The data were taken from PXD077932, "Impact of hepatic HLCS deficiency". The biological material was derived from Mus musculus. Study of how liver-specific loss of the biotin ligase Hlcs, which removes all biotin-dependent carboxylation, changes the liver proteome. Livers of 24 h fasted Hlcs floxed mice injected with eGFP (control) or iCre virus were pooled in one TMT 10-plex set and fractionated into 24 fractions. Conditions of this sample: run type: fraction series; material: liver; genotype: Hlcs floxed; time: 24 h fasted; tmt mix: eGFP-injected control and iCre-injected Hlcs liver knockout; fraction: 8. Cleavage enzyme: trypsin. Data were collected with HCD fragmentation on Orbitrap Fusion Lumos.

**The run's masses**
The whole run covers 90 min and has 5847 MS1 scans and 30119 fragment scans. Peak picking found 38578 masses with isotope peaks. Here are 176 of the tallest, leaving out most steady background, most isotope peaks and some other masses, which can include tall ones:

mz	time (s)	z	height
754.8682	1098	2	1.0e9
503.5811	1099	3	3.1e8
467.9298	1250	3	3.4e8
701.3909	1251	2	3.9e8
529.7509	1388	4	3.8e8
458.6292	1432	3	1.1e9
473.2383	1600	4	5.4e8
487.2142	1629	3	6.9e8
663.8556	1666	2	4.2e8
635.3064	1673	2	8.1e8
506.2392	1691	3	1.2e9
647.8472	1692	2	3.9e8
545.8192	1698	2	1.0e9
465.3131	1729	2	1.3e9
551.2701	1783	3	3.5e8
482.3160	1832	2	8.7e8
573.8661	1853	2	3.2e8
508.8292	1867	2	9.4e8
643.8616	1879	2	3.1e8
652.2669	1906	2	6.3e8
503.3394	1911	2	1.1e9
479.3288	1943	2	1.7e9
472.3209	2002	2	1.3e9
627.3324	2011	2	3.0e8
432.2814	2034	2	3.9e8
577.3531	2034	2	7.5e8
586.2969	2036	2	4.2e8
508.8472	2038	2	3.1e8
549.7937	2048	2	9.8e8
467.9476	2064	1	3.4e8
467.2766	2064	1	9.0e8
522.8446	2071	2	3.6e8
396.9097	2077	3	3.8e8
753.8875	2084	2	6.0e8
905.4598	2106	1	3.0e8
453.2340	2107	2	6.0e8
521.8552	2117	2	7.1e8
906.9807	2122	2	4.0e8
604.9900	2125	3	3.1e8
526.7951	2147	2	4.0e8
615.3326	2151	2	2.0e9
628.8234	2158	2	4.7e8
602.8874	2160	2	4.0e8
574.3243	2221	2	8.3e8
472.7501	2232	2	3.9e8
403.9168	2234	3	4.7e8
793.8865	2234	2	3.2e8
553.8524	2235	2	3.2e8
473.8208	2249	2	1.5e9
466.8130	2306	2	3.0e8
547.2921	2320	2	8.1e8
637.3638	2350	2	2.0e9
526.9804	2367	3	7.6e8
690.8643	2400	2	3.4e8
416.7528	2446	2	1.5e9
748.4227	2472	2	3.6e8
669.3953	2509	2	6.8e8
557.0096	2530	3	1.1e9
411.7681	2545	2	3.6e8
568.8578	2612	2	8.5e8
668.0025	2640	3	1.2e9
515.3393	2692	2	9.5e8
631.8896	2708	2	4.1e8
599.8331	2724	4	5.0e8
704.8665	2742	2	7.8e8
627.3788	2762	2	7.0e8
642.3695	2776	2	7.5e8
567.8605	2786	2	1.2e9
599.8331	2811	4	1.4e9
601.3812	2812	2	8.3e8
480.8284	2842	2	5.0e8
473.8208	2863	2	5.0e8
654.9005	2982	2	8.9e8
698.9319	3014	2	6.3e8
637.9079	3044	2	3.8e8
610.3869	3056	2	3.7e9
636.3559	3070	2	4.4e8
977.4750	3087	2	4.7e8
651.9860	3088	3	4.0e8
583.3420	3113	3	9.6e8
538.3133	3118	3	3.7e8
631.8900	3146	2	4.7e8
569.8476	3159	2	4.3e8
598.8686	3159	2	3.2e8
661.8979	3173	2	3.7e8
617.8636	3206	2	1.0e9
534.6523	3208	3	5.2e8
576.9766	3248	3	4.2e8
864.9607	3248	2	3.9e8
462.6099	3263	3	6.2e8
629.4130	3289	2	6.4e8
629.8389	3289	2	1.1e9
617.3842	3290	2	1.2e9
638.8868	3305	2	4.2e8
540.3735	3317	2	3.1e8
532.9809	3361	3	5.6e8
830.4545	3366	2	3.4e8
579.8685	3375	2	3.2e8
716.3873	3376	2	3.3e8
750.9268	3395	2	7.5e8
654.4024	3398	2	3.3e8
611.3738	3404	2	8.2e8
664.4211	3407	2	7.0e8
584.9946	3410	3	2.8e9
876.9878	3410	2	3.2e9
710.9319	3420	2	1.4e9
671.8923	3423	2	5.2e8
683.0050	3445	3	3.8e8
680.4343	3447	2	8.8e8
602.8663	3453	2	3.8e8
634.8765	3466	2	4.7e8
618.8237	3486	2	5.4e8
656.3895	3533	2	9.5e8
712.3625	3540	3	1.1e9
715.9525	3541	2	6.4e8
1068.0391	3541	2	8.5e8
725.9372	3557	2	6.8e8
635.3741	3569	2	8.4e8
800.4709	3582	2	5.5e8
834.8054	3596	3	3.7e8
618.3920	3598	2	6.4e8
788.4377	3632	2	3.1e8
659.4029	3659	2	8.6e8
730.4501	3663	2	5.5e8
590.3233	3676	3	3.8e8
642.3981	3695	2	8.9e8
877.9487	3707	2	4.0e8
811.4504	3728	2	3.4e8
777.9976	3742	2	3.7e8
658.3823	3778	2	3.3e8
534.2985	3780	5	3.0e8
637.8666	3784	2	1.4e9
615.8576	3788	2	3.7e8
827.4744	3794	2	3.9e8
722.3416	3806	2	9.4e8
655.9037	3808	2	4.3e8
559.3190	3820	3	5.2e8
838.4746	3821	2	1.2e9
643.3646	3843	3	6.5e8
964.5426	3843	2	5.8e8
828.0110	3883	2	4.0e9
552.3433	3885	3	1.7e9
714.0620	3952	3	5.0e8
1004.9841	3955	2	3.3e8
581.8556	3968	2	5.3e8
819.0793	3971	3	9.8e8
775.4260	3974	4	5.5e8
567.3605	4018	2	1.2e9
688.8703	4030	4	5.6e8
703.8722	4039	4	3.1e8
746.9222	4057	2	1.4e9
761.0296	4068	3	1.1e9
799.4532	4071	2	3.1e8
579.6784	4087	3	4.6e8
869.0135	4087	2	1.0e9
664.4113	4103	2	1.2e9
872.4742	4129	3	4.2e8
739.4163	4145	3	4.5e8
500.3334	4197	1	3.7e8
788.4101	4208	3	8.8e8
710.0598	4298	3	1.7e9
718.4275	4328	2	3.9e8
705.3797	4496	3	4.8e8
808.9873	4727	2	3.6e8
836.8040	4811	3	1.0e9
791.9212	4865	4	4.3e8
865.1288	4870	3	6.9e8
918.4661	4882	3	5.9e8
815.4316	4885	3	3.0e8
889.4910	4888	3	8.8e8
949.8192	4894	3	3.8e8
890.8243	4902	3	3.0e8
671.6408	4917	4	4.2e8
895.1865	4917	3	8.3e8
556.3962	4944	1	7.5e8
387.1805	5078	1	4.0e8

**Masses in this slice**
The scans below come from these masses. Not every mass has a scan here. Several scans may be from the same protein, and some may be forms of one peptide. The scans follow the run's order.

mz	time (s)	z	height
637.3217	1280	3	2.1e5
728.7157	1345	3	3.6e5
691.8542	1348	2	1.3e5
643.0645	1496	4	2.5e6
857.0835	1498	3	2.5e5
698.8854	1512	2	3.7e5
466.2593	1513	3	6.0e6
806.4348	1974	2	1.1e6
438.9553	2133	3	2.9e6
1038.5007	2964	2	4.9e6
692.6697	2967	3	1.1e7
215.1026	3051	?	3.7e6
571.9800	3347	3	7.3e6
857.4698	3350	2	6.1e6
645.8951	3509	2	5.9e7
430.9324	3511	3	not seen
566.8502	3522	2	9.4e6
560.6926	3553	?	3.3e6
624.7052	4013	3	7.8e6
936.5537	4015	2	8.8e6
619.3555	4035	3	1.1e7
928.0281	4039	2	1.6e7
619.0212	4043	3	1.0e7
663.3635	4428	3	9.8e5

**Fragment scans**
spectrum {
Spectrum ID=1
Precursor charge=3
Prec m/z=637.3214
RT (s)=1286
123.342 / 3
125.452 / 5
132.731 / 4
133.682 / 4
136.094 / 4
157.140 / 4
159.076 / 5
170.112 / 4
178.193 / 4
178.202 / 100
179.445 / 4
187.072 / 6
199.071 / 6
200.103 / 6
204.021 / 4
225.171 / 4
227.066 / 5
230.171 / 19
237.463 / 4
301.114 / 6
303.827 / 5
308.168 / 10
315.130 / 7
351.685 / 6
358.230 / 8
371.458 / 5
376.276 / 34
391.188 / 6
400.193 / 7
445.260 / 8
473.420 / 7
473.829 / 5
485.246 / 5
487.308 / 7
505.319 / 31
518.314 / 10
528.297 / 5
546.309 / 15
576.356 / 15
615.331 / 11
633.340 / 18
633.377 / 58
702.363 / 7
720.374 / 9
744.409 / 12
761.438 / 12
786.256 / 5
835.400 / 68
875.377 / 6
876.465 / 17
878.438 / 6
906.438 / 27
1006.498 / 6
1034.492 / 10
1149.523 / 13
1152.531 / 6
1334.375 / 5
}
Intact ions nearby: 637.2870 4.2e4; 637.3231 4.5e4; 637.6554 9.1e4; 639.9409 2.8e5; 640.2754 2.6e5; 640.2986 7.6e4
Marked peaks:
159.076	AS internal
187.072	DA internal
200.103	AQ internal
230.171	tag ion
301.114	DQG internal
315.130	DAQ internal
358.230	b2
376.276	y1
445.260	b3
487.308	y2-H2O
505.319	y2
518.314	a4
528.297	b4-H2O
546.309	b4
576.356	y3
615.331	b5-H2O
633.340	b5
633.377	y4
702.363	b6-H2O
720.374	b6
744.409	y5-NH3
761.438	y5
835.400	b7
876.465	y6
878.438	a8
906.438	b8
1006.498	a9
1034.492	b9
1149.523	b10
Possible identities:
  [+229.1629]-GASTSSDAQDQGAEK[+229.1629], 99%

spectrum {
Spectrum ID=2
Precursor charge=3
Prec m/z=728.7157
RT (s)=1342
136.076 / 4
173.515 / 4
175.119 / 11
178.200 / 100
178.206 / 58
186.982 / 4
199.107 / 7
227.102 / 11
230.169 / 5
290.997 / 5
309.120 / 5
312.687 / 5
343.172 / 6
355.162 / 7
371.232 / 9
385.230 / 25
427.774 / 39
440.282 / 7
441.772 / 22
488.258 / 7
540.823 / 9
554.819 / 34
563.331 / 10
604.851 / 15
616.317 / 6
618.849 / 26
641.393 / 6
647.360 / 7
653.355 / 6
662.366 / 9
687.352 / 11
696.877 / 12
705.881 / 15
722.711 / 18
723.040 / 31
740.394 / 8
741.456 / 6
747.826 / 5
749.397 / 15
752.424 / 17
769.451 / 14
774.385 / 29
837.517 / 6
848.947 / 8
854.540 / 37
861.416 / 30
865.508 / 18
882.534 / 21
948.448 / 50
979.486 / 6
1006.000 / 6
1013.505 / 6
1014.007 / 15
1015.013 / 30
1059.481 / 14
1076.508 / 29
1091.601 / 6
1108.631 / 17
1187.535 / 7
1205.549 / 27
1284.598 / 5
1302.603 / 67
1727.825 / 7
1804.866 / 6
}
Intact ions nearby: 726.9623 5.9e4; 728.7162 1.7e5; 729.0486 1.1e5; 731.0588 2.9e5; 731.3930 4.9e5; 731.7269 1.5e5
Marked peaks:
175.119	y1
199.107	PE-CO internal
227.102	PE internal
230.169	tag ion
312.687	b4-NH3++
343.172	y3-NH3
355.162	PEQ internal
385.230	b5++
440.282	b2-NH3
441.772	b6++
488.258	y4
554.819	b8++
616.317	y5
618.849	b9++
641.393	b4
653.355	b10-H2O++
662.366	b10++
687.352	y6
696.877	b11-H2O++
705.881	b11++
722.711	precursor-H2O+++
723.040	precursor-NH3+++
740.394	b12-H2O++
741.456	a5
749.397	b12++
752.424	b5-NH3
769.451	b5
774.385	y7
848.947	b14++
854.540	a6
861.416	y8
865.508	b6-NH3
882.534	b6
948.448	y9
1059.481	y10-NH3
1076.508	y10
1091.601	b8-NH3
1108.631	b8
1187.535	y11-H2O
1205.549	y11
1284.598	y12-H2O
1302.603	y12
1727.825	y16
Possible identities:
  [+229.1629]-ARPSQLPEQSSSAQQNAR, 99%

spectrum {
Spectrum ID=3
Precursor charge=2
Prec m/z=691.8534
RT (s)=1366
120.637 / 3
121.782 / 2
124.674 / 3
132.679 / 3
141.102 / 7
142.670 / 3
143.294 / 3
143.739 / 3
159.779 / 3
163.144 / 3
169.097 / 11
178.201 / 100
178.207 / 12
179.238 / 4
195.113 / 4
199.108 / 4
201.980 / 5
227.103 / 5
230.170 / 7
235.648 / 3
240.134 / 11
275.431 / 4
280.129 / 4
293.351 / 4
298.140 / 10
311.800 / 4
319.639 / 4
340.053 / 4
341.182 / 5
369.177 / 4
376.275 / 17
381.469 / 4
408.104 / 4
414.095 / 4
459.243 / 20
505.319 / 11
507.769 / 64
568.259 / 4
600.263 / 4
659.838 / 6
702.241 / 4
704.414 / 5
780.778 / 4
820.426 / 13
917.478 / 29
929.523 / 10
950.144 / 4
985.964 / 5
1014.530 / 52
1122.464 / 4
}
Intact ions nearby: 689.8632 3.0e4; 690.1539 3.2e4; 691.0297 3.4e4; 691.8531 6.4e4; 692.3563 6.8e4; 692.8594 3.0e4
Marked peaks:
141.102	a2
169.097	b2
195.113	PP internal
199.108	EP-CO internal
227.103	EP internal
230.170	tag ion
240.134	b3
280.129	PAE-H2O internal
298.140	PAE internal
341.182	a4
369.177	b4
376.275	y1
459.243	y6++
505.319	y2
507.769	y7++
820.426	y5
917.478	y6
1014.530	y7
Possible identities:
  APAEPPEGEEK[+229.1629], 99%

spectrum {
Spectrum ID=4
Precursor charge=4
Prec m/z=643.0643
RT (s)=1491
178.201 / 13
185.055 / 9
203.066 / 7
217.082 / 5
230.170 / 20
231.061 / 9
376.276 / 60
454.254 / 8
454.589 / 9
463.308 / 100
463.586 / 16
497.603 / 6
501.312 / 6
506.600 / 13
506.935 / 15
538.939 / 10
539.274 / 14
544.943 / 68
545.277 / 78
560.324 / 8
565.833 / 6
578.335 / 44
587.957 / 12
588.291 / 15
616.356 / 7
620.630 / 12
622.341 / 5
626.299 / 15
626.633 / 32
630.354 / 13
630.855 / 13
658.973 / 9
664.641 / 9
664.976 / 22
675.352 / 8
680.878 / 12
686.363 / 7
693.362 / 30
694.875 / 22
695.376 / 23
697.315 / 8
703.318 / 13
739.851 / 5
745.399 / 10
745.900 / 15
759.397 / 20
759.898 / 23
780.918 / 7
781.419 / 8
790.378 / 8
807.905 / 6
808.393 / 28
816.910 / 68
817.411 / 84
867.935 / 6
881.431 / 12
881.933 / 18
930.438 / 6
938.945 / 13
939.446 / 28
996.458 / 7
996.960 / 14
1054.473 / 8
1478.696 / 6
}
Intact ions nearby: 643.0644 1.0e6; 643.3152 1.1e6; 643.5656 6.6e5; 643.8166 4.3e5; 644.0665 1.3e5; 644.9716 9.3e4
Marked peaks:
185.055	DS-H2O internal
203.066	DS internal
230.170	tag ion
231.061	DD internal
376.276	y1
463.308	y2
463.586	b7+++
501.312	b4++
506.600	b8+++
506.935	b8+++ iso1
544.943	b9+++
545.277	b9+++ iso1
560.324	y3-H2O
565.833	b5++
578.335	y3
587.957	b10+++
588.291	b10+++ iso1
626.299	b11+++
626.633	b11+++ iso1
630.354	b6++
630.855	b6++ iso1
664.641	b12+++
664.976	b12+++ iso1
675.352	y4-H2O
686.363	b7-NH3++
693.362	y4
694.875	b7++
695.376	b7++ iso1
759.397	b8++
759.898	b8++ iso1
790.378	y5-H2O
807.905	b9-H2O++
808.393	y5
816.910	b9++
817.411	b9++ iso1
881.431	b10++
881.933	b10++ iso1
930.438	b11-NH3++
938.945	b11++
939.446	b11++ iso1
996.458	b12++
996.960	b12++ iso1
Possible identities:
  [+229.1629]-RK[+229.1629]EEEEEEDEDDDSK[+229.1629], 99%

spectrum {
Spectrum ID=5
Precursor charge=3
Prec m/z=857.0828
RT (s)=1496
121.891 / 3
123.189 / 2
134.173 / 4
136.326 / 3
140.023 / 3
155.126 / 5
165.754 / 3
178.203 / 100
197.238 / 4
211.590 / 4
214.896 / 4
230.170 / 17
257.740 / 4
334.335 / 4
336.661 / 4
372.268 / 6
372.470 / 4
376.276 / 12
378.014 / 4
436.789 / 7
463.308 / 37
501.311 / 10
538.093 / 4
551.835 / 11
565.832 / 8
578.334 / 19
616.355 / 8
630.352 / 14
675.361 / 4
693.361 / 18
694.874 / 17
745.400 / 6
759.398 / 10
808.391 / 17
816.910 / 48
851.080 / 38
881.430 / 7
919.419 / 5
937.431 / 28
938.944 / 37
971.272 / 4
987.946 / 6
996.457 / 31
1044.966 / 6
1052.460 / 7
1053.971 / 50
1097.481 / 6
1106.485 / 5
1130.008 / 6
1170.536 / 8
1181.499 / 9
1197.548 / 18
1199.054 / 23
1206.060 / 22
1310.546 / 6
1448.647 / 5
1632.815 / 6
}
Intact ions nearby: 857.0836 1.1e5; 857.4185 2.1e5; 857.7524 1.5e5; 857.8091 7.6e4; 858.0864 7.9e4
The same neutral mass as scan 4, in a different charge state and at about the same time. Recurring here: that scan's b10++, b11++, b12++, y1, y2, y3, y4 and y5.
Marked peaks:
230.170	tag ion
372.268	b2++
376.276	y1
436.789	b3++
463.308	y2
501.311	b4++
565.832	b5++
578.334	y3
630.352	b6++
693.361	y4
694.874	b7++
759.398	b8++
808.391	y5
816.910	b9++
851.080	precursor-H2O+++
881.430	b10++
919.419	y6-H2O
937.431	y6
938.944	b11++
987.946	b12-NH3++
996.457	b12++
1044.966	b13-H2O++
1052.460	y7
1053.971	b13++
1097.481	b14++
1181.499	y8
1310.546	y9
1632.815	b9
Possible identities:
  [+229.1629]-RK[+229.1629]EEEEEEDEDDDSK[+229.1629], 99%

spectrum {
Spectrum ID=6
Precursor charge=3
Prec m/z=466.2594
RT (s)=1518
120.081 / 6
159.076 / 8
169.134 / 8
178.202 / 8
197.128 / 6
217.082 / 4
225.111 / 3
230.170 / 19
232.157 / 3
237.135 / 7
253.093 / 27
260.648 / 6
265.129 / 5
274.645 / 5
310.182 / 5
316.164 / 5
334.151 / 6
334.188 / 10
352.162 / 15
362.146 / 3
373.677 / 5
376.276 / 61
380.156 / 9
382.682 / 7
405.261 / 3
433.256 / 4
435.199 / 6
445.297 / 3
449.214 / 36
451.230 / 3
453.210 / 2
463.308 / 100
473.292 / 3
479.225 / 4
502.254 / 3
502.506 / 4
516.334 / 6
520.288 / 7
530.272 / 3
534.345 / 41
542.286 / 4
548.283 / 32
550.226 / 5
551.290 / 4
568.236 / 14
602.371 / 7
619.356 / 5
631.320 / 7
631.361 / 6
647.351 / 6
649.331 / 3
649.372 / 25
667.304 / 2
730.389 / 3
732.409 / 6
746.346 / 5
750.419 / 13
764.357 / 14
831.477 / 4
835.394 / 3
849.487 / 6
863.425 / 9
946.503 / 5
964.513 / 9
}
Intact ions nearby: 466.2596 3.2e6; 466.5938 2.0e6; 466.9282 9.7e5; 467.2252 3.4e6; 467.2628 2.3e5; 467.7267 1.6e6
Marked peaks:
159.076	AS internal
169.134	a2
197.128	b2
217.082	TD internal
230.170	tag ion
232.157	y2++
237.135	VH internal
253.093	HD internal
274.645	b5++
334.188	PVH internal
352.162	VHD internal
376.276	y1
405.261	a4
433.256	b4
445.297	y2-H2O
449.214	PVHD internal
451.230	VHDV internal
453.210	HDVT internal
463.308	y2
516.334	y3-H2O
520.288	a5
530.272	b5-H2O
534.345	y3
542.286	y8-H2O++
548.283	b5
551.290	y8++
619.356	a6
631.361	y4-H2O
647.351	b6
649.331	PVHDVT internal
649.372	y4
730.389	b7-H2O
732.409	y5-H2O
750.419	y5
831.477	y6-H2O
849.487	y6
863.425	b8
946.503	y7-H2O
964.513	y7
Possible identities:
  VPVHDVTDASK[+229.1629], 99%

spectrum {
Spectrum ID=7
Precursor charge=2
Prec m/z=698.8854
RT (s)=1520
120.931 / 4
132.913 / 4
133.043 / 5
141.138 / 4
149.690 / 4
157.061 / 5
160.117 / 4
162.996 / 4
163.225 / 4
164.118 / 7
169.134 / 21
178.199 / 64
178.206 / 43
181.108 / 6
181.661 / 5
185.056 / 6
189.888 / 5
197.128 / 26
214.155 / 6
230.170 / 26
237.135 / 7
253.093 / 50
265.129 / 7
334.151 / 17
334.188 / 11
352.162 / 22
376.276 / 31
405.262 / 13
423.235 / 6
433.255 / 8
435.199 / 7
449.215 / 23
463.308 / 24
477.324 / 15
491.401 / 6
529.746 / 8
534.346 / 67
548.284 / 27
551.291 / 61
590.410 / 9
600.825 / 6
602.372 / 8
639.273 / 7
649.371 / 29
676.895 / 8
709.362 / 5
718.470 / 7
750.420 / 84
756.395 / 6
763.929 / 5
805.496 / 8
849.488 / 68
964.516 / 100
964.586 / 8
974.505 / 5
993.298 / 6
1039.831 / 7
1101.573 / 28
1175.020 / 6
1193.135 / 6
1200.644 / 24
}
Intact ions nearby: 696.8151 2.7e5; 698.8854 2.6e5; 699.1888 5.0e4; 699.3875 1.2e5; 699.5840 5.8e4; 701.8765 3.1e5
Same neutral mass as scan 6, in a different charge state and at about the same time. Shared peaks include scan 6's y1, y2, y3, y4, y5, y6, y7 and y8++.
Marked peaks:
169.134	a2
197.128	b2
230.170	tag ion
237.135	VH internal
253.093	HD internal
334.188	PVH internal
352.162	VHD internal
376.276	y1
405.262	a4
433.255	b4
449.215	PVHD internal
463.308	y2
534.346	y3
548.284	b5
551.291	y8++
600.825	y9++
649.371	y4
750.420	y5
849.488	y6
964.516	y7
1101.573	y8
1200.644	y9
Possible identities:
  VPVHDVTDASK[+229.1629], 99%

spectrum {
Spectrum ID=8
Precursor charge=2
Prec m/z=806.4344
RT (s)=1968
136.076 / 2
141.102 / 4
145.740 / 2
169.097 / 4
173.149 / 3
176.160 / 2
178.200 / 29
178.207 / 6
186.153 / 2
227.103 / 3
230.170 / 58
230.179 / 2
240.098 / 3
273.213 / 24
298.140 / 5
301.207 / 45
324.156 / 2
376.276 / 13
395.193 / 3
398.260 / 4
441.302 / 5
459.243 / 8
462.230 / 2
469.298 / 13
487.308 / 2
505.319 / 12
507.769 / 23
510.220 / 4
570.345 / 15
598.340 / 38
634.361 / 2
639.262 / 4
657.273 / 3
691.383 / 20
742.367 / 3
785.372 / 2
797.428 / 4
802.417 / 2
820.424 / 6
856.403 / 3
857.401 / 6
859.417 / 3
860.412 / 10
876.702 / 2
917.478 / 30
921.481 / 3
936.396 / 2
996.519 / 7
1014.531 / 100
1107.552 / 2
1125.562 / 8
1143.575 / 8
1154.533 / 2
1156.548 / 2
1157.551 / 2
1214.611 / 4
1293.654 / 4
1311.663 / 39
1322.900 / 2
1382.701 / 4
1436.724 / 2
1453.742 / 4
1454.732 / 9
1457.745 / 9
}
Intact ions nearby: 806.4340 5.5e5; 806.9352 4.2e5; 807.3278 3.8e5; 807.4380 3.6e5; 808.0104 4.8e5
Against scan 3, the neutral mass is about 229.16 Da heavier. The peaks in common include that scan's y1, y2, y5, y6, y6++, y7 and y7++. Moved by the same mass: scan 3's b2 to 398.260, b3 to 469.298, b4 to 598.340.
Marked peaks:
141.102	PA-CO internal
169.097	PA internal
227.103	EP internal
230.170	tag ion
273.213	a1
298.140	PAE internal
301.207	b1
324.156	EPP internal
376.276	y1
395.193	PAEP internal
398.260	b2
441.302	a3
459.243	y6++
469.298	b3
487.308	y2-H2O
505.319	y2
507.769	y7++
510.220	PPEGE internal
570.345	a4
598.340	b4
634.361	y3
639.262	PPEGEE internal
691.383	y4
797.428	precursor-H2O++
802.417	y5-H2O
820.424	y5
917.478	y6
921.481	b7
996.519	y7-H2O
1014.531	y7
1107.552	b9
1125.562	y8-H2O
1143.575	y8
1214.611	y9
1293.654	y10-H2O
1311.663	y10
Possible identities:
  [+229.1629]-APAEPPEGEEK[+229.1629], 99%

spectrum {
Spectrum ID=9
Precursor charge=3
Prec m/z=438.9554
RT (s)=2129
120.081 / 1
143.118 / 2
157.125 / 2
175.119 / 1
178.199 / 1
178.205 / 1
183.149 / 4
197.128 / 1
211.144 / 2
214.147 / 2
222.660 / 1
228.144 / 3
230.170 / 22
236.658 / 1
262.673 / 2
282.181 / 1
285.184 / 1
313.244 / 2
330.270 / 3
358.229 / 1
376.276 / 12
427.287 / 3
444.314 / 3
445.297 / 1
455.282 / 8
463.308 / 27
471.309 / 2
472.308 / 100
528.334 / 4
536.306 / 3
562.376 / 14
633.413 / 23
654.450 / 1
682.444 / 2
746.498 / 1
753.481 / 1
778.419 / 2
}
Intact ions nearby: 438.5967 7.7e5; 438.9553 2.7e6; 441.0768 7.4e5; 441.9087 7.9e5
Marked peaks:
183.149	PI-CO internal
211.144	PI internal
228.144	b2-NH3++
230.170	tag ion
236.658	b2++
282.181	PIA internal
285.184	b3++
376.276	y1
444.314	a2
445.297	y2-H2O
455.282	b2-NH3
463.308	y2
472.308	b2
562.376	y3
633.413	y4
654.450	a4
682.444	b4
746.498	y5
753.481	b5
Possible identities:
  NK[+229.1629]PIAVSK[+229.1629], 40%
  NPK[+229.1629]IAVSK[+229.1629], 35%

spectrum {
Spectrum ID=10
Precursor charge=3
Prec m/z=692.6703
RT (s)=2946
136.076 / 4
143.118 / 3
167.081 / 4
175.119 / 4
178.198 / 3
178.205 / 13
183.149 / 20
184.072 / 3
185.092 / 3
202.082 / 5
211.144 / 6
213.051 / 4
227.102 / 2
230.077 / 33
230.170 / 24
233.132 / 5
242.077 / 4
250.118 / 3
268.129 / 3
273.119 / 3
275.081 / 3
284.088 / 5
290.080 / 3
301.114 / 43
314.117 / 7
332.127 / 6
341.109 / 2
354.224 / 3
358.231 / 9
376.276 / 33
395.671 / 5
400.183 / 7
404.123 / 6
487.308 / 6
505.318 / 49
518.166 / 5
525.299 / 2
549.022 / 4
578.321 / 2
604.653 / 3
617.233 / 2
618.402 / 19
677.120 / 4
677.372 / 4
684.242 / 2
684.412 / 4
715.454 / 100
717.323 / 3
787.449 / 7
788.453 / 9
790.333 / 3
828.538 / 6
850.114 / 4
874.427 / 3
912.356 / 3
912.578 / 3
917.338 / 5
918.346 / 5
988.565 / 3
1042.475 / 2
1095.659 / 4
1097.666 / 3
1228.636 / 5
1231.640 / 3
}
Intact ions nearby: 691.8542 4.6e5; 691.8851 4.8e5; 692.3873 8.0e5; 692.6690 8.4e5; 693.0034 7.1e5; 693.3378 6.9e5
Marked peaks:
167.081	PS-H2O internal
183.149	IP-CO internal
185.092	PS internal
202.082	a2
211.144	IP internal
213.051	b2-NH3
230.077	b2
230.170	tag ion
273.119	a3
275.081	GGC[+57.0215] internal
284.088	b3-NH3
290.080	C[+57.0215]E internal
301.114	b3
314.117	PSM[+15.9949]-H2O internal
332.127	PSM[+15.9949] internal
358.231	y4++
376.276	y1
400.183	b4
404.123	C[+57.0215]EN internal
487.308	y2-H2O
505.318	y2
618.402	y3
715.454	y4
828.538	y5
917.338	b9
918.346	b9 iso1
1095.659	y8-CH4SO
Possible identities:
  NDAVGGC[+57.0215]ENPSM[+15.9949]IPIEK[+229.1629], 95%

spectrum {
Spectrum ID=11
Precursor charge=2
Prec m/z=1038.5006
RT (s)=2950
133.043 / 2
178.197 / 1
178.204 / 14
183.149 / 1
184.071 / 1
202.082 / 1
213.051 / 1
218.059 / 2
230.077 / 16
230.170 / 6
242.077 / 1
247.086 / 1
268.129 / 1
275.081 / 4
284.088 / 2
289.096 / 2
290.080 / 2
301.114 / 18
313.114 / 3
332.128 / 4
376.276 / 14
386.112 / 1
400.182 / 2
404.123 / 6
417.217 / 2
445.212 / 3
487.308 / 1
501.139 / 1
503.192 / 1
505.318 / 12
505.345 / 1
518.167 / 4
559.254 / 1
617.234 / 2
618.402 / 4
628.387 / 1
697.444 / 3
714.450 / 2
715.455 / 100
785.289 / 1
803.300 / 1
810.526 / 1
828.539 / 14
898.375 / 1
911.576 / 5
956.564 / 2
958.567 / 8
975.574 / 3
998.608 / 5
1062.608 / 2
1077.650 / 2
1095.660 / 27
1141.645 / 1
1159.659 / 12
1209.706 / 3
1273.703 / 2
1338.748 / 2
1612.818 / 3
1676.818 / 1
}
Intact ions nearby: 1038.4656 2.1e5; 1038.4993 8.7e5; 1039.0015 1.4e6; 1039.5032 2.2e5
Same neutral mass as scan 10, at another charge and at about the same time. The peaks in common include that scan's b2, b3, b4, y1, y2, y3, y4 and y5.
Marked peaks:
133.043	immonium C(cam)
202.082	a2
213.051	b2-NH3
218.059	GC[+57.0215] internal
230.077	b2
230.170	tag ion
275.081	GGC[+57.0215] internal
284.088	b3-NH3
290.080	C[+57.0215]E internal
301.114	b3
332.128	PSM[+15.9949] internal
376.276	y1
386.112	C[+57.0215]EN-H2O internal
400.182	b4
404.123	C[+57.0215]EN internal
445.212	PSM[+15.9949]I internal
487.308	y2-H2O
505.318	y2
618.402	y3
697.444	y4-H2O
715.455	y4
785.289	b8-H2O
803.300	b8
810.526	y5-H2O
828.539	y5
911.576	y6-CH4SO
975.574	y6
998.608	y7-CH4SO
1062.608	y7
1095.660	y8-CH4SO
1141.645	y8-H2O
1159.659	y8
1209.706	y9-CH4SO
1273.703	y9
1338.748	y10-CH4SO
1612.818	y13-CH4SO
1676.818	y13
Possible identities:
  NDAVGGC[+57.0215]ENPSM[+15.9949]IPIEK[+229.1629], 99%

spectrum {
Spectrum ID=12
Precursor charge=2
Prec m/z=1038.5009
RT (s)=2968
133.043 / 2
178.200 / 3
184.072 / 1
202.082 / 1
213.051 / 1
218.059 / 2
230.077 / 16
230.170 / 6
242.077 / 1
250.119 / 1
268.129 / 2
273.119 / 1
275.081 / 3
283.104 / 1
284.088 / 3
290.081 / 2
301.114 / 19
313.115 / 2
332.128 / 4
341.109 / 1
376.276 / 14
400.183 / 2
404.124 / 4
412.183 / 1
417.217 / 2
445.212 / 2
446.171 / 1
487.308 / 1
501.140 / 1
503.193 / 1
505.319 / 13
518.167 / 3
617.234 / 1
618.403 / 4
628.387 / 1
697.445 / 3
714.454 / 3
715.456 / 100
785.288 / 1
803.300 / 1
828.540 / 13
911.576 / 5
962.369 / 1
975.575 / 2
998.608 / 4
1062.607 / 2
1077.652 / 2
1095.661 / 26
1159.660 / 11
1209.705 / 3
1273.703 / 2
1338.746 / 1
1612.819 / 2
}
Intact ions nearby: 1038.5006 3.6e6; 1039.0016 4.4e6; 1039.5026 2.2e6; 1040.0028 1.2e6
The same precursor as scan 11 and at about the same time. Recurring here: that scan's y2, y3, y4, y5, y6, y7, y8 and y9.
Marked peaks:
133.043	immonium C(cam)
202.082	a2
213.051	b2-NH3
218.059	GC[+57.0215] internal
230.077	b2
230.170	tag ion
273.119	a3
275.081	GGC[+57.0215] internal
283.104	b3-H2O
284.088	b3-NH3
290.081	C[+57.0215]E internal
301.114	b3
332.128	PSM[+15.9949] internal
376.276	y1
400.183	b4
404.124	C[+57.0215]EN internal
445.212	PSM[+15.9949]I internal
446.171	NPSM[+15.9949] internal
487.308	y2-H2O
505.319	y2
618.403	y3
697.445	y4-H2O
715.456	y4
785.288	b8-H2O
803.300	b8
828.540	y5
911.576	y6-CH4SO
975.575	y6
998.608	y7-CH4SO
1062.607	y7
1095.661	y8-CH4SO
1159.660	y8
1209.705	y9-CH4SO
1273.703	y9
1338.746	y10-CH4SO
1612.819	y13-CH4SO
Possible identities:
  NDAVGGC[+57.0215]ENPSM[+15.9949]IPIEK[+229.1629], 99%

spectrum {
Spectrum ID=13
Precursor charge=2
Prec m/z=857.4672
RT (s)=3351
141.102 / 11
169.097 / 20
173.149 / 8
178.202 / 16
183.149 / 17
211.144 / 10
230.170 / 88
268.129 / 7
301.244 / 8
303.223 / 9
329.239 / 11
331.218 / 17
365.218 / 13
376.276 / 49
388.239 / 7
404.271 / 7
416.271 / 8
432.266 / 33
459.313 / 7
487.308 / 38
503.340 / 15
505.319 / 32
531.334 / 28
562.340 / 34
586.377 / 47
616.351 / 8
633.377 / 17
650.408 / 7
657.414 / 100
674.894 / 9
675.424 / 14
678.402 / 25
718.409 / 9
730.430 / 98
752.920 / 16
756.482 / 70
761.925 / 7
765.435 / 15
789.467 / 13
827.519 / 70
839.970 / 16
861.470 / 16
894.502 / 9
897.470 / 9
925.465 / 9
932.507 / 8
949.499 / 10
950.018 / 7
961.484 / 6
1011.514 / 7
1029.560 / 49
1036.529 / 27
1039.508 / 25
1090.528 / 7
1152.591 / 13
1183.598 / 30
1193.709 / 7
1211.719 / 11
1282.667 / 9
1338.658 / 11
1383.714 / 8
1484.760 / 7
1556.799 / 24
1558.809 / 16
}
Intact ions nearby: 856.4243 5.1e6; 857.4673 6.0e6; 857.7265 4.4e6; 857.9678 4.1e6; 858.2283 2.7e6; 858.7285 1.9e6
Marked peaks:
230.170	tag ion
303.223	a1
331.218	b1
376.276	y1
404.271	a2
432.266	b2
487.308	y2-H2O
503.340	a3
505.319	y2
531.334	b3
562.340	y3
650.408	a4
657.414	y4-H2O
675.424	y4
678.402	b4
765.435	b5
789.467	y5
897.470	a6
925.465	b6
949.499	y6
1011.514	a7
1036.529	y7
1039.508	b7
1152.591	b8
1183.598	y8
1282.667	y9
1338.658	b10
1383.714	y10
Possible identities:
  [+229.1629]-TTVFSC[+57.0215]NLGEK[+229.1629], 99%
Probable co-eluting peptide: [+229.1629]-VSAVAVAPTSVHSSVGHTPIATVPAMPQEK[+229.1629]/4 at m/z 857.48, with b2 416.271, b4 586.377, y3 633.377, y4 730.430, b6 756.482, b7 827.519, y5 861.470, y6 932.507, y7 1029.560, b11 1211.719

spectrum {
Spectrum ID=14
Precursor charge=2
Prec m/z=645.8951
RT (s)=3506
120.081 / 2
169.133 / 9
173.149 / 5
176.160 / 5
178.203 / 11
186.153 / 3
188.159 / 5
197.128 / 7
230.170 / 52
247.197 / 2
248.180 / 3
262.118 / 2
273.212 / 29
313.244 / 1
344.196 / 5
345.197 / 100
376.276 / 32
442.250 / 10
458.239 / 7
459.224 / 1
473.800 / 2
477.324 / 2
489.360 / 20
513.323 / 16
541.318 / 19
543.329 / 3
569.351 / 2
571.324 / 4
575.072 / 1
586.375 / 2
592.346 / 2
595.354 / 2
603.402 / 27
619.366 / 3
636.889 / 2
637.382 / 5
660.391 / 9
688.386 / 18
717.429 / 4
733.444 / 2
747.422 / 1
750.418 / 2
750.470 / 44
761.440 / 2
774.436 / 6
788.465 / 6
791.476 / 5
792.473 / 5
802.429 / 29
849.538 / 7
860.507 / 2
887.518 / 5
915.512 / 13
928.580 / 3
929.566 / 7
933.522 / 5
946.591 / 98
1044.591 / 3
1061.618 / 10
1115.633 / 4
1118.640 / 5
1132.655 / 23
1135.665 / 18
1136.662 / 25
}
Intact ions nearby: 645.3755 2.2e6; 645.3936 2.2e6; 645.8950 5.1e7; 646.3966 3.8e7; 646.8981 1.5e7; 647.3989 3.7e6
Marked peaks:
120.081	immonium F
169.133	PV-CO internal
197.128	PV internal
230.170	tag ion
262.118	FN internal
344.196	PVF internal
345.197	b1
376.276	y1
442.250	b2
458.239	PVFN internal
473.800	y6++
489.360	y2
513.323	a3
541.318	b3
571.324	PVFNL internal
586.375	y3-NH3
603.402	y3
636.889	precursor-H2O++
637.382	precursor-NH3++
660.391	a4
688.386	b4
733.444	y4-NH3
750.470	y4
774.436	a5
802.429	b5
849.538	y5
887.518	a6
915.512	b6
929.566	y6-NH3
946.591	y6
Possible identities:
  [+229.1629]-DPVFNLK[+229.1629], 99%

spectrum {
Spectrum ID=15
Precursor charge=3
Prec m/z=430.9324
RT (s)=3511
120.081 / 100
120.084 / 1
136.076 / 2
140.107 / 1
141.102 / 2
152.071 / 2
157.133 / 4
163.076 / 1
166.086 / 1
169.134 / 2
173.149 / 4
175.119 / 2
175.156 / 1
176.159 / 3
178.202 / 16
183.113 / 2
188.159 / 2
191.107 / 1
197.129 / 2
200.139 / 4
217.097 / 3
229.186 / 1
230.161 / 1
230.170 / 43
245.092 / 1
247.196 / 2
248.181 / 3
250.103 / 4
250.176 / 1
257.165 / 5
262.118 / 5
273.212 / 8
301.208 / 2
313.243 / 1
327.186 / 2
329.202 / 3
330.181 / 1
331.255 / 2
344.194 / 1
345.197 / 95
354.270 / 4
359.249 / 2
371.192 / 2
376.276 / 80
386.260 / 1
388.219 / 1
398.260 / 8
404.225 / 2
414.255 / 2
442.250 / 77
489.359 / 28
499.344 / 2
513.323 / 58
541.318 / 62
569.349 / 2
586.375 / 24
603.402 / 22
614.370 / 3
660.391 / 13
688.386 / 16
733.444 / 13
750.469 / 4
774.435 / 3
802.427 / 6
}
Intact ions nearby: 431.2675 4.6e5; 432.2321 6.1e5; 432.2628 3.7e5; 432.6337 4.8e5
The same neutral mass as scan 14, in a different charge state and at about the same time. Recurring here: scan 14's b2, b3, b4, b5, y1, y2, y3 and y4.
Marked peaks:
120.081	immonium F
169.134	PV-CO internal
197.129	PV internal
230.170	tag ion
262.118	FN internal
344.194	PVF internal
345.197	b1
359.249	y1-NH3
376.276	y1
414.255	a2
442.250	b2
489.359	y2
513.323	a3
541.318	b3
586.375	y3-NH3
603.402	y3
660.391	a4
688.386	b4
733.444	y4-NH3
750.469	y4
774.435	a5
802.427	b5
Possible identities:
  [+229.1629]-DPVFNLK[+229.1629], 98%

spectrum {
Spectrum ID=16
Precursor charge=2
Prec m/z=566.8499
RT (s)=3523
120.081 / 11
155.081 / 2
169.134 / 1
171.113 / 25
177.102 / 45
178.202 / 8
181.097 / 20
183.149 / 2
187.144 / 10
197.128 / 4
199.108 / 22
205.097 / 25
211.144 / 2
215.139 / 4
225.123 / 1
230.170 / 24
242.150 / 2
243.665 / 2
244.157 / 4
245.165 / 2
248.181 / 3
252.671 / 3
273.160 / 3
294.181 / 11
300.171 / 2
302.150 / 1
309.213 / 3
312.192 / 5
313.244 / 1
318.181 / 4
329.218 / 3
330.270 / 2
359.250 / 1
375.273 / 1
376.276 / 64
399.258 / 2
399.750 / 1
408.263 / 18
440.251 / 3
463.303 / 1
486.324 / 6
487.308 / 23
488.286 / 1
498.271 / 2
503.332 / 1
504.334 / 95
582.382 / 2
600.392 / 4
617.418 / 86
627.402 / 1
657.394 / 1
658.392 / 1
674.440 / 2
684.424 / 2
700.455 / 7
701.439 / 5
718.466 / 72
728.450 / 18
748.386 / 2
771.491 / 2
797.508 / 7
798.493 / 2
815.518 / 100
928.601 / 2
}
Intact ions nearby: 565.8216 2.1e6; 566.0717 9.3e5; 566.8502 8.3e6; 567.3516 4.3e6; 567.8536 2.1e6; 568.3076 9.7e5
Marked peaks:
120.081	immonium F
171.113	PT-CO internal
177.102	a2
181.097	PT-H2O internal
183.149	LP-CO internal
187.144	TL-CO internal
197.128	TL-H2O internal
199.108	PT internal
205.097	b2
211.144	LP internal
215.139	TL internal
230.170	tag ion
242.150	LQ internal
294.181	LPT-H2O internal
300.171	b3-H2O
312.192	LPT internal
318.181	b3
359.250	y1-NH3
376.276	y1
399.258	y5-H2O++
399.750	y5-NH3++
408.263	y5++
440.251	PTLQ internal
486.324	y2-H2O
487.308	y2-NH3
498.271	b5-H2O
504.334	y2
600.392	y3-NH3
617.418	y3
700.455	y4-H2O
701.439	y4-NH3
718.466	y4
797.508	y5-H2O
798.493	y5-NH3
815.518	y5
928.601	y6
Possible identities:
  GFLPTLQK[+229.1629], 99%

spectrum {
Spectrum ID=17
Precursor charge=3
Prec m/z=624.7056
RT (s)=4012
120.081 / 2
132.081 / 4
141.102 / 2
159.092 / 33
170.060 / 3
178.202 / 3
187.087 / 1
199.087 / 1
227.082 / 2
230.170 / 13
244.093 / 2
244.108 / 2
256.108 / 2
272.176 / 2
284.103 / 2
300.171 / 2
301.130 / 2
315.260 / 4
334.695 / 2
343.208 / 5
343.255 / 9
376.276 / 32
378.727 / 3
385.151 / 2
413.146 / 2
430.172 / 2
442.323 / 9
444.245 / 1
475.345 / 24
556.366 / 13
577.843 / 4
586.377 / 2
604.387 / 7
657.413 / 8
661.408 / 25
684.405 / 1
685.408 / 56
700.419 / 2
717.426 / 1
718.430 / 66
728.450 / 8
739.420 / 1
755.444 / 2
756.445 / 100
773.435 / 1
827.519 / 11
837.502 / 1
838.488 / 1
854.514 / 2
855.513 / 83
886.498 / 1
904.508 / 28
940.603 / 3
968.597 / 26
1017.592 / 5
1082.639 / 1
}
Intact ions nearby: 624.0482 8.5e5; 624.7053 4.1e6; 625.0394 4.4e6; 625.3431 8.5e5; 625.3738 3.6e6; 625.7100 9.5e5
Marked peaks:
159.092	immonium W
230.170	tag ion
244.093	NE internal
244.108	WG internal
272.176	IW-CO internal
300.171	IW internal
301.130	WGG internal
315.260	a1
343.255	b1
376.276	y1
430.172	WGGE internal
442.323	b2
444.245	y6-NH3++
475.345	y2
556.366	b3
586.377	y3-H2O
604.387	y3
657.413	a4
661.408	y4
685.408	b4
700.419	y5-H2O
718.430	y5
728.450	a5
739.420	b5-NH3
756.445	b5
827.519	a6
837.502	b6-H2O
838.488	b6-NH3
855.513	b6
886.498	y6-H2O
904.508	y6
940.603	a7
968.597	b7
1017.592	y7
Possible identities:
  [+229.1629]-IVNEAVIWGGEVK[+229.1629], 99%

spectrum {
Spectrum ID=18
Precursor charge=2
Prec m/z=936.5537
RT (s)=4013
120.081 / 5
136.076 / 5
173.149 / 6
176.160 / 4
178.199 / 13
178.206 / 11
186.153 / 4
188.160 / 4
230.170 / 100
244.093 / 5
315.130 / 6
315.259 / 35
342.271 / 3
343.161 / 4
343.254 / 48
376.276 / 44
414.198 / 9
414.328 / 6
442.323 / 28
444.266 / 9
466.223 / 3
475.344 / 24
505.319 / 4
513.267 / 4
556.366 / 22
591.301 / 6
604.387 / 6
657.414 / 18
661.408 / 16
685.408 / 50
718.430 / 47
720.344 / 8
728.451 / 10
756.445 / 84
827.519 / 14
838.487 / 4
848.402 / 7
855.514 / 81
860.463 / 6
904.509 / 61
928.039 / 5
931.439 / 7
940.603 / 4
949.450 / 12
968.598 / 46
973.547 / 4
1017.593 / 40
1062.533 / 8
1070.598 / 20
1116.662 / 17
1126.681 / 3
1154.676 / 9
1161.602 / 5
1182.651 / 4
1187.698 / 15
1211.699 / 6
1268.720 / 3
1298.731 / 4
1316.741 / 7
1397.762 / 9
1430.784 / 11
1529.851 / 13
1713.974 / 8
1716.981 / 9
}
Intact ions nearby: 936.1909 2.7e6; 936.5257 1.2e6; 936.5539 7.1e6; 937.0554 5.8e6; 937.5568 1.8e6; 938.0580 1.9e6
Same neutral mass as scan 17, at another charge and at about the same time. Shared peaks include that scan's b7, y1, y2, y3, y4, y5, y6 and y7.
Marked peaks:
230.170	tag ion
244.093	NE internal
315.130	NEA internal
315.259	a1
343.161	VNE internal
343.254	b1
376.276	y1
414.198	VNEA internal
414.328	a2
442.323	b2
475.344	y2
556.366	b3
604.387	y3
657.414	a4
661.408	y4
685.408	b4
718.430	y5
728.451	a5
756.445	b5
827.519	a6
838.487	b6-NH3
855.514	b6
904.509	y6
928.039	precursor-NH3++
940.603	a7
968.598	b7
1017.593	y7
1116.662	y8
1126.681	a8
1154.676	b8
1187.698	y9
1211.699	b9
1268.720	b10
1298.731	y10-H2O
1316.741	y10
1397.762	b11
1430.784	y11
1529.851	y12
Possible identities:
  [+229.1629]-IVNEAVIWGGEVK[+229.1629], 99%
Probable co-eluting peptide: [+229.1629]-MTEEQTLVMYSGHPLGLFPSSPR/3 at m/z 936.14, with b3 591.301, b4 720.344, b5 848.402, y8 860.463, b6 949.450, y9 973.547, b7 1062.533, y10 1070.598, b8 1161.602

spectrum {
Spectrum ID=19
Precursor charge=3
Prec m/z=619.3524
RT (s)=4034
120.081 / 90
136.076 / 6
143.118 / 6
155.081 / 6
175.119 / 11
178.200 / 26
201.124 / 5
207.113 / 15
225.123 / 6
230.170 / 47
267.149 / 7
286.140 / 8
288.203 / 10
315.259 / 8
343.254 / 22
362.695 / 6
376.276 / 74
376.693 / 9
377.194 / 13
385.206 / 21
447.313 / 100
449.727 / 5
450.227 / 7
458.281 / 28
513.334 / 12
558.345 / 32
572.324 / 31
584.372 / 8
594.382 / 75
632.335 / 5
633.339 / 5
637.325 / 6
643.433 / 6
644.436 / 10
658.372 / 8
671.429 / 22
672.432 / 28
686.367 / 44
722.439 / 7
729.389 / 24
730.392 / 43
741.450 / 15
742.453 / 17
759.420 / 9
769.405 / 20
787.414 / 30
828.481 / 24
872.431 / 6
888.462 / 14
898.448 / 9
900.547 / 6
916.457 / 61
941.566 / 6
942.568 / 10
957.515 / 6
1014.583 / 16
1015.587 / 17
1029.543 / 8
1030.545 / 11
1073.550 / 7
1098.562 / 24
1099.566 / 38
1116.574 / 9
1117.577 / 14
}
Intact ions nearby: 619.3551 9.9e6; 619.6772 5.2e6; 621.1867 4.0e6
Marked peaks:
175.119	y1
230.170	tag ion
288.203	y2
315.259	a1
343.254	b1
558.345	b3
632.335	y5
633.339	y5 iso1
643.433	a4
644.436	a4 iso1
671.429	b4
672.432	b4 iso1
729.389	y6
730.392	y6 iso1
Possible identities:
  [+229.1629]-LTNILDGGIPNTELR as its M+1 isotope, 55%

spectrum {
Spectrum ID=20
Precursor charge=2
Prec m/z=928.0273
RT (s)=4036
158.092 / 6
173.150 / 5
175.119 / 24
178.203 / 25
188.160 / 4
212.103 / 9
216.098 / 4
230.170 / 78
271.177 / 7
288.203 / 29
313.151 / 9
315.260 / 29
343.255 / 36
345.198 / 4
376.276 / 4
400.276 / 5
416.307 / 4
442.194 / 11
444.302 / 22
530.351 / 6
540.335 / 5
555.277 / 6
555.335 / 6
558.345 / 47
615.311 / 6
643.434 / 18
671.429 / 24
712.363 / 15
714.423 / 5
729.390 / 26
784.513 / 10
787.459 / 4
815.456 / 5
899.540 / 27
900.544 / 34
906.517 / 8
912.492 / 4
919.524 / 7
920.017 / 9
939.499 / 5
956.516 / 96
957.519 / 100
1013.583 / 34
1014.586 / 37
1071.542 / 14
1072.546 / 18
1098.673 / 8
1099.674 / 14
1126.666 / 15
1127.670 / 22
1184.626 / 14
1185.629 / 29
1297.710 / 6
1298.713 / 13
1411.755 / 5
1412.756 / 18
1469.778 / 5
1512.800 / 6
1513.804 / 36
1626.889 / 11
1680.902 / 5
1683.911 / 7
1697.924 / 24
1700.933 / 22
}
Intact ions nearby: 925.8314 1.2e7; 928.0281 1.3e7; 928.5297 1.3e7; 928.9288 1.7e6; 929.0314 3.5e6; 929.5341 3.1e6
Marked peaks:
158.092	y1-NH3
175.119	y1
212.103	PN internal
216.098	TN internal
230.170	tag ion
271.177	y2-NH3
288.203	y2
313.151	PNT internal
315.260	a1
343.255	b1
416.307	a2
442.194	PNTE internal
444.302	b2
530.351	a3
540.335	b3-H2O
555.277	PNTEL internal
558.345	b3
615.311	y5-NH3
643.434	a4
671.429	b4
712.363	y6-NH3
729.390	y6
784.513	b5
899.540	b6
956.516	y9
957.519	y9 iso1
1013.583	b8
1014.586	b8 iso1
1071.542	y10
1072.546	y10 iso1
1098.673	a9
1126.666	b9
1184.626	y11
1297.710	y12
1411.755	y13
1512.800	y14
Possible identities:
  [+229.1629]-LTNILDGGIPNTELR, 99%

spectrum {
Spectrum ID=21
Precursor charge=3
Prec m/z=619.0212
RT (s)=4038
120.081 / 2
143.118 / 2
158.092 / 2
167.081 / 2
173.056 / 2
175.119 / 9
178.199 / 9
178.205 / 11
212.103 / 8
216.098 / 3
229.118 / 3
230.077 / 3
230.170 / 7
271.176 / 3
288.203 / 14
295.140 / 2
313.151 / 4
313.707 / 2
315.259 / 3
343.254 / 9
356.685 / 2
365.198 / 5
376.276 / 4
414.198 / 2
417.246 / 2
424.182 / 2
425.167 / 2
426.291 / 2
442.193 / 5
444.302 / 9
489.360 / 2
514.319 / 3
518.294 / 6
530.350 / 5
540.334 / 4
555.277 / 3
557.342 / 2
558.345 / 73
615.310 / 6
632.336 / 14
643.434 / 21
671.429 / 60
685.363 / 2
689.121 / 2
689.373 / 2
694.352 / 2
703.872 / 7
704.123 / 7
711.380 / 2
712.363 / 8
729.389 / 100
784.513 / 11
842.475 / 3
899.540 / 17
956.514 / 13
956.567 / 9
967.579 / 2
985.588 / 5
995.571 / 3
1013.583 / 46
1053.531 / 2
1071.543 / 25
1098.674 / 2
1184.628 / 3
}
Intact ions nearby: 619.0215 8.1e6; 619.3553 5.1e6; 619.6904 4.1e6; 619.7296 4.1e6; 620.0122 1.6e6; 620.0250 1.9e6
The same neutral mass as scan 20, in a different charge state and at about the same time. The peaks in common include scan 20's b6, b8, y1, y2, y6, y9, y10 and y11.
Marked peaks:
158.092	y1-NH3
173.056	DG internal
175.119	y1
212.103	PN internal
216.098	TN internal
229.118	LD internal
230.077	DGG internal
230.170	tag ion
271.176	y2-NH3
288.203	y2
295.140	PNT-H2O internal
313.151	PNT internal
315.259	a1
343.254	b1
356.685	y6-NH3++
365.198	y6++
417.246	y3
426.291	b2-H2O
442.193	PNTE internal
444.302	b2
518.294	y4
530.350	a3
540.334	b3-H2O
555.277	PNTEL internal
558.345	b3
615.310	y5-NH3
632.336	y5
643.434	a4
671.429	b4
711.380	y6-H2O
712.363	y6-NH3
729.389	y6
784.513	b5
842.475	y7
899.540	b6
956.514	y9
956.567	b7
985.588	a8
995.571	b8-H2O
1013.583	b8
1053.531	y10-H2O
1071.543	y10
1184.628	y11
Possible identities:
  [+229.1629]-LTNILDGGIPNTELR, 99%

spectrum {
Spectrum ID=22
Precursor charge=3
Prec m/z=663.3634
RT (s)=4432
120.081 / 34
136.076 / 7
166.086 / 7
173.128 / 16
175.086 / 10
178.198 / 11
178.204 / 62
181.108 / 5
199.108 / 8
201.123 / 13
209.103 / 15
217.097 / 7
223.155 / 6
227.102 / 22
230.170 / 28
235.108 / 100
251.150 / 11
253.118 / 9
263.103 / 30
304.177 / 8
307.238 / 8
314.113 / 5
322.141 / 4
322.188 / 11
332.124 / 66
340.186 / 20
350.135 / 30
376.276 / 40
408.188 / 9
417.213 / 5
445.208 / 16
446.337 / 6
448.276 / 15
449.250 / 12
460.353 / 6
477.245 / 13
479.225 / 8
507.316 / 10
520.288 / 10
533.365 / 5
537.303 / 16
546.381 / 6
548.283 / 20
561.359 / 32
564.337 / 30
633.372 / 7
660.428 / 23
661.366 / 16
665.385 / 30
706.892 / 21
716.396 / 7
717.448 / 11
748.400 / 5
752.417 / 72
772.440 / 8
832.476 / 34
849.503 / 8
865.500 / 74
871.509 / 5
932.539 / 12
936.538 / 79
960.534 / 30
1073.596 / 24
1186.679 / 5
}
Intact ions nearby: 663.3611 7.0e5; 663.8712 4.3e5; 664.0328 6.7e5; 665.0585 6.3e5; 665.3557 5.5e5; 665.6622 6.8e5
Marked peaks:
120.081	immonium F
173.128	SL-CO internal
181.108	HA-CO internal
199.108	PE-CO internal
201.123	SL internal
209.103	HA internal
223.155	LH-CO internal
227.102	PE internal
230.170	tag ion
235.108	a2
251.150	LH internal
263.103	b2
322.141	a3
322.188	LHA internal
332.124	b3-H2O
340.186	LPE internal
350.135	b3
376.276	y1
445.208	b4-H2O
477.245	PELH internal
507.316	y2
537.303	y8++
548.283	PELHA internal
564.337	y3
661.366	PELHAL internal
665.385	y4
706.892	y11++
752.417	y5
865.500	y6
936.538	y7
1073.596	y8
1186.679	y9
Possible identities:
  DFSLLPELHALSTGMK[+229.1629], 99%

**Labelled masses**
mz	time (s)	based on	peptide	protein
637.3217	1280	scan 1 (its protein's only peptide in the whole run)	[+229.1629]-GASTSSDAQDQGAEK[+229.1629]	Amer1 (rests on one peptide)
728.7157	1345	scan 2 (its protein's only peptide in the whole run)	[+229.1629]-ARPSQLPEQSSSAQQNAR	a variant or close relative of Kif2a (rests on one peptide)
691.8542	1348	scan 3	APAEPPEGEEK[+229.1629]	Chd4
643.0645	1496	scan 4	[+229.1629]-RK[+229.1629]EEEEEEDEDDDSK[+229.1629]	Chd4
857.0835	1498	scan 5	[+229.1629]-RK[+229.1629]EEEEEEDEDDDSK[+229.1629]	Chd4
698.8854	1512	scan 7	VPVHDVTDASK[+229.1629]	Flna
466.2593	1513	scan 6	VPVHDVTDASK[+229.1629]	Flna
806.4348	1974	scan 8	[+229.1629]-APAEPPEGEEK[+229.1629]	Chd4
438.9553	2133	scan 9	NK[+229.1629]PIAVSK[+229.1629] (only a guess)	-
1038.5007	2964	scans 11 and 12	NDAVGGC[+57.0215]ENPSM[+15.9949]IPIEK[+229.1629]	Acot4
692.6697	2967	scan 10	NDAVGGC[+57.0215]ENPSM[+15.9949]IPIEK[+229.1629]	Acot4
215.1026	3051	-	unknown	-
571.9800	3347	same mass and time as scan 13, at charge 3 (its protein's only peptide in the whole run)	[+229.1629]-TTVFSC[+57.0215]NLGEK[+229.1629]	Fabp5 (rests on one peptide)
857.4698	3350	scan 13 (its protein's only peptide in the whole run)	[+229.1629]-TTVFSC[+57.0215]NLGEK[+229.1629]	Fabp5 (rests on one peptide)
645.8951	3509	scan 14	[+229.1629]-DPVFNLK[+229.1629]	Acox2
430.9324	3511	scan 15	[+229.1629]-DPVFNLK[+229.1629]	Acox2
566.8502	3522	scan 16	GFLPTLQK[+229.1629]	Acox2
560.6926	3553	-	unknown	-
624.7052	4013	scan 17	[+229.1629]-IVNEAVIWGGEVK[+229.1629]	Acot4
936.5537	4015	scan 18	[+229.1629]-IVNEAVIWGGEVK[+229.1629]	Acot4
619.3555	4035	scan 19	[+229.1629]-LTNILDGGIPNTELR as its M+1 isotope (uncertain)	Acox2, if the peptide is right
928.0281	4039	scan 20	[+229.1629]-LTNILDGGIPNTELR	Acox2
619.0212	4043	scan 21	[+229.1629]-LTNILDGGIPNTELR	Acox2
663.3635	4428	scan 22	DFSLLPELHALSTGMK[+229.1629]	Acox2

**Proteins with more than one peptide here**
- Scans 3, 4, 5 and 8: 2 peptides of Chromodomain-helicase-DNA-binding protein 4 (Chd4, Q6PDQ2). These scans cover residues 125-139 and 1610-1620 of its 1915 residues.
- Scans 10, 11, 12, 17 and 18: 2 peptides of Peroxisomal succinyl-coenzyme A thioesterase (Acot4, Q8BWN8). These scans cover residues 297-313 and 377-389 of its 421 residues.
- Scans 14, 15, 16, 20, 21 and 22: 4 peptides of Peroxisomal acyl-coenzyme A oxidase 2 (Acox2, Q9QXD1). These scans cover residues 36-50, 60-66, 304-311 and 379-394 of its 681 residues. Scan 19 may belong here too.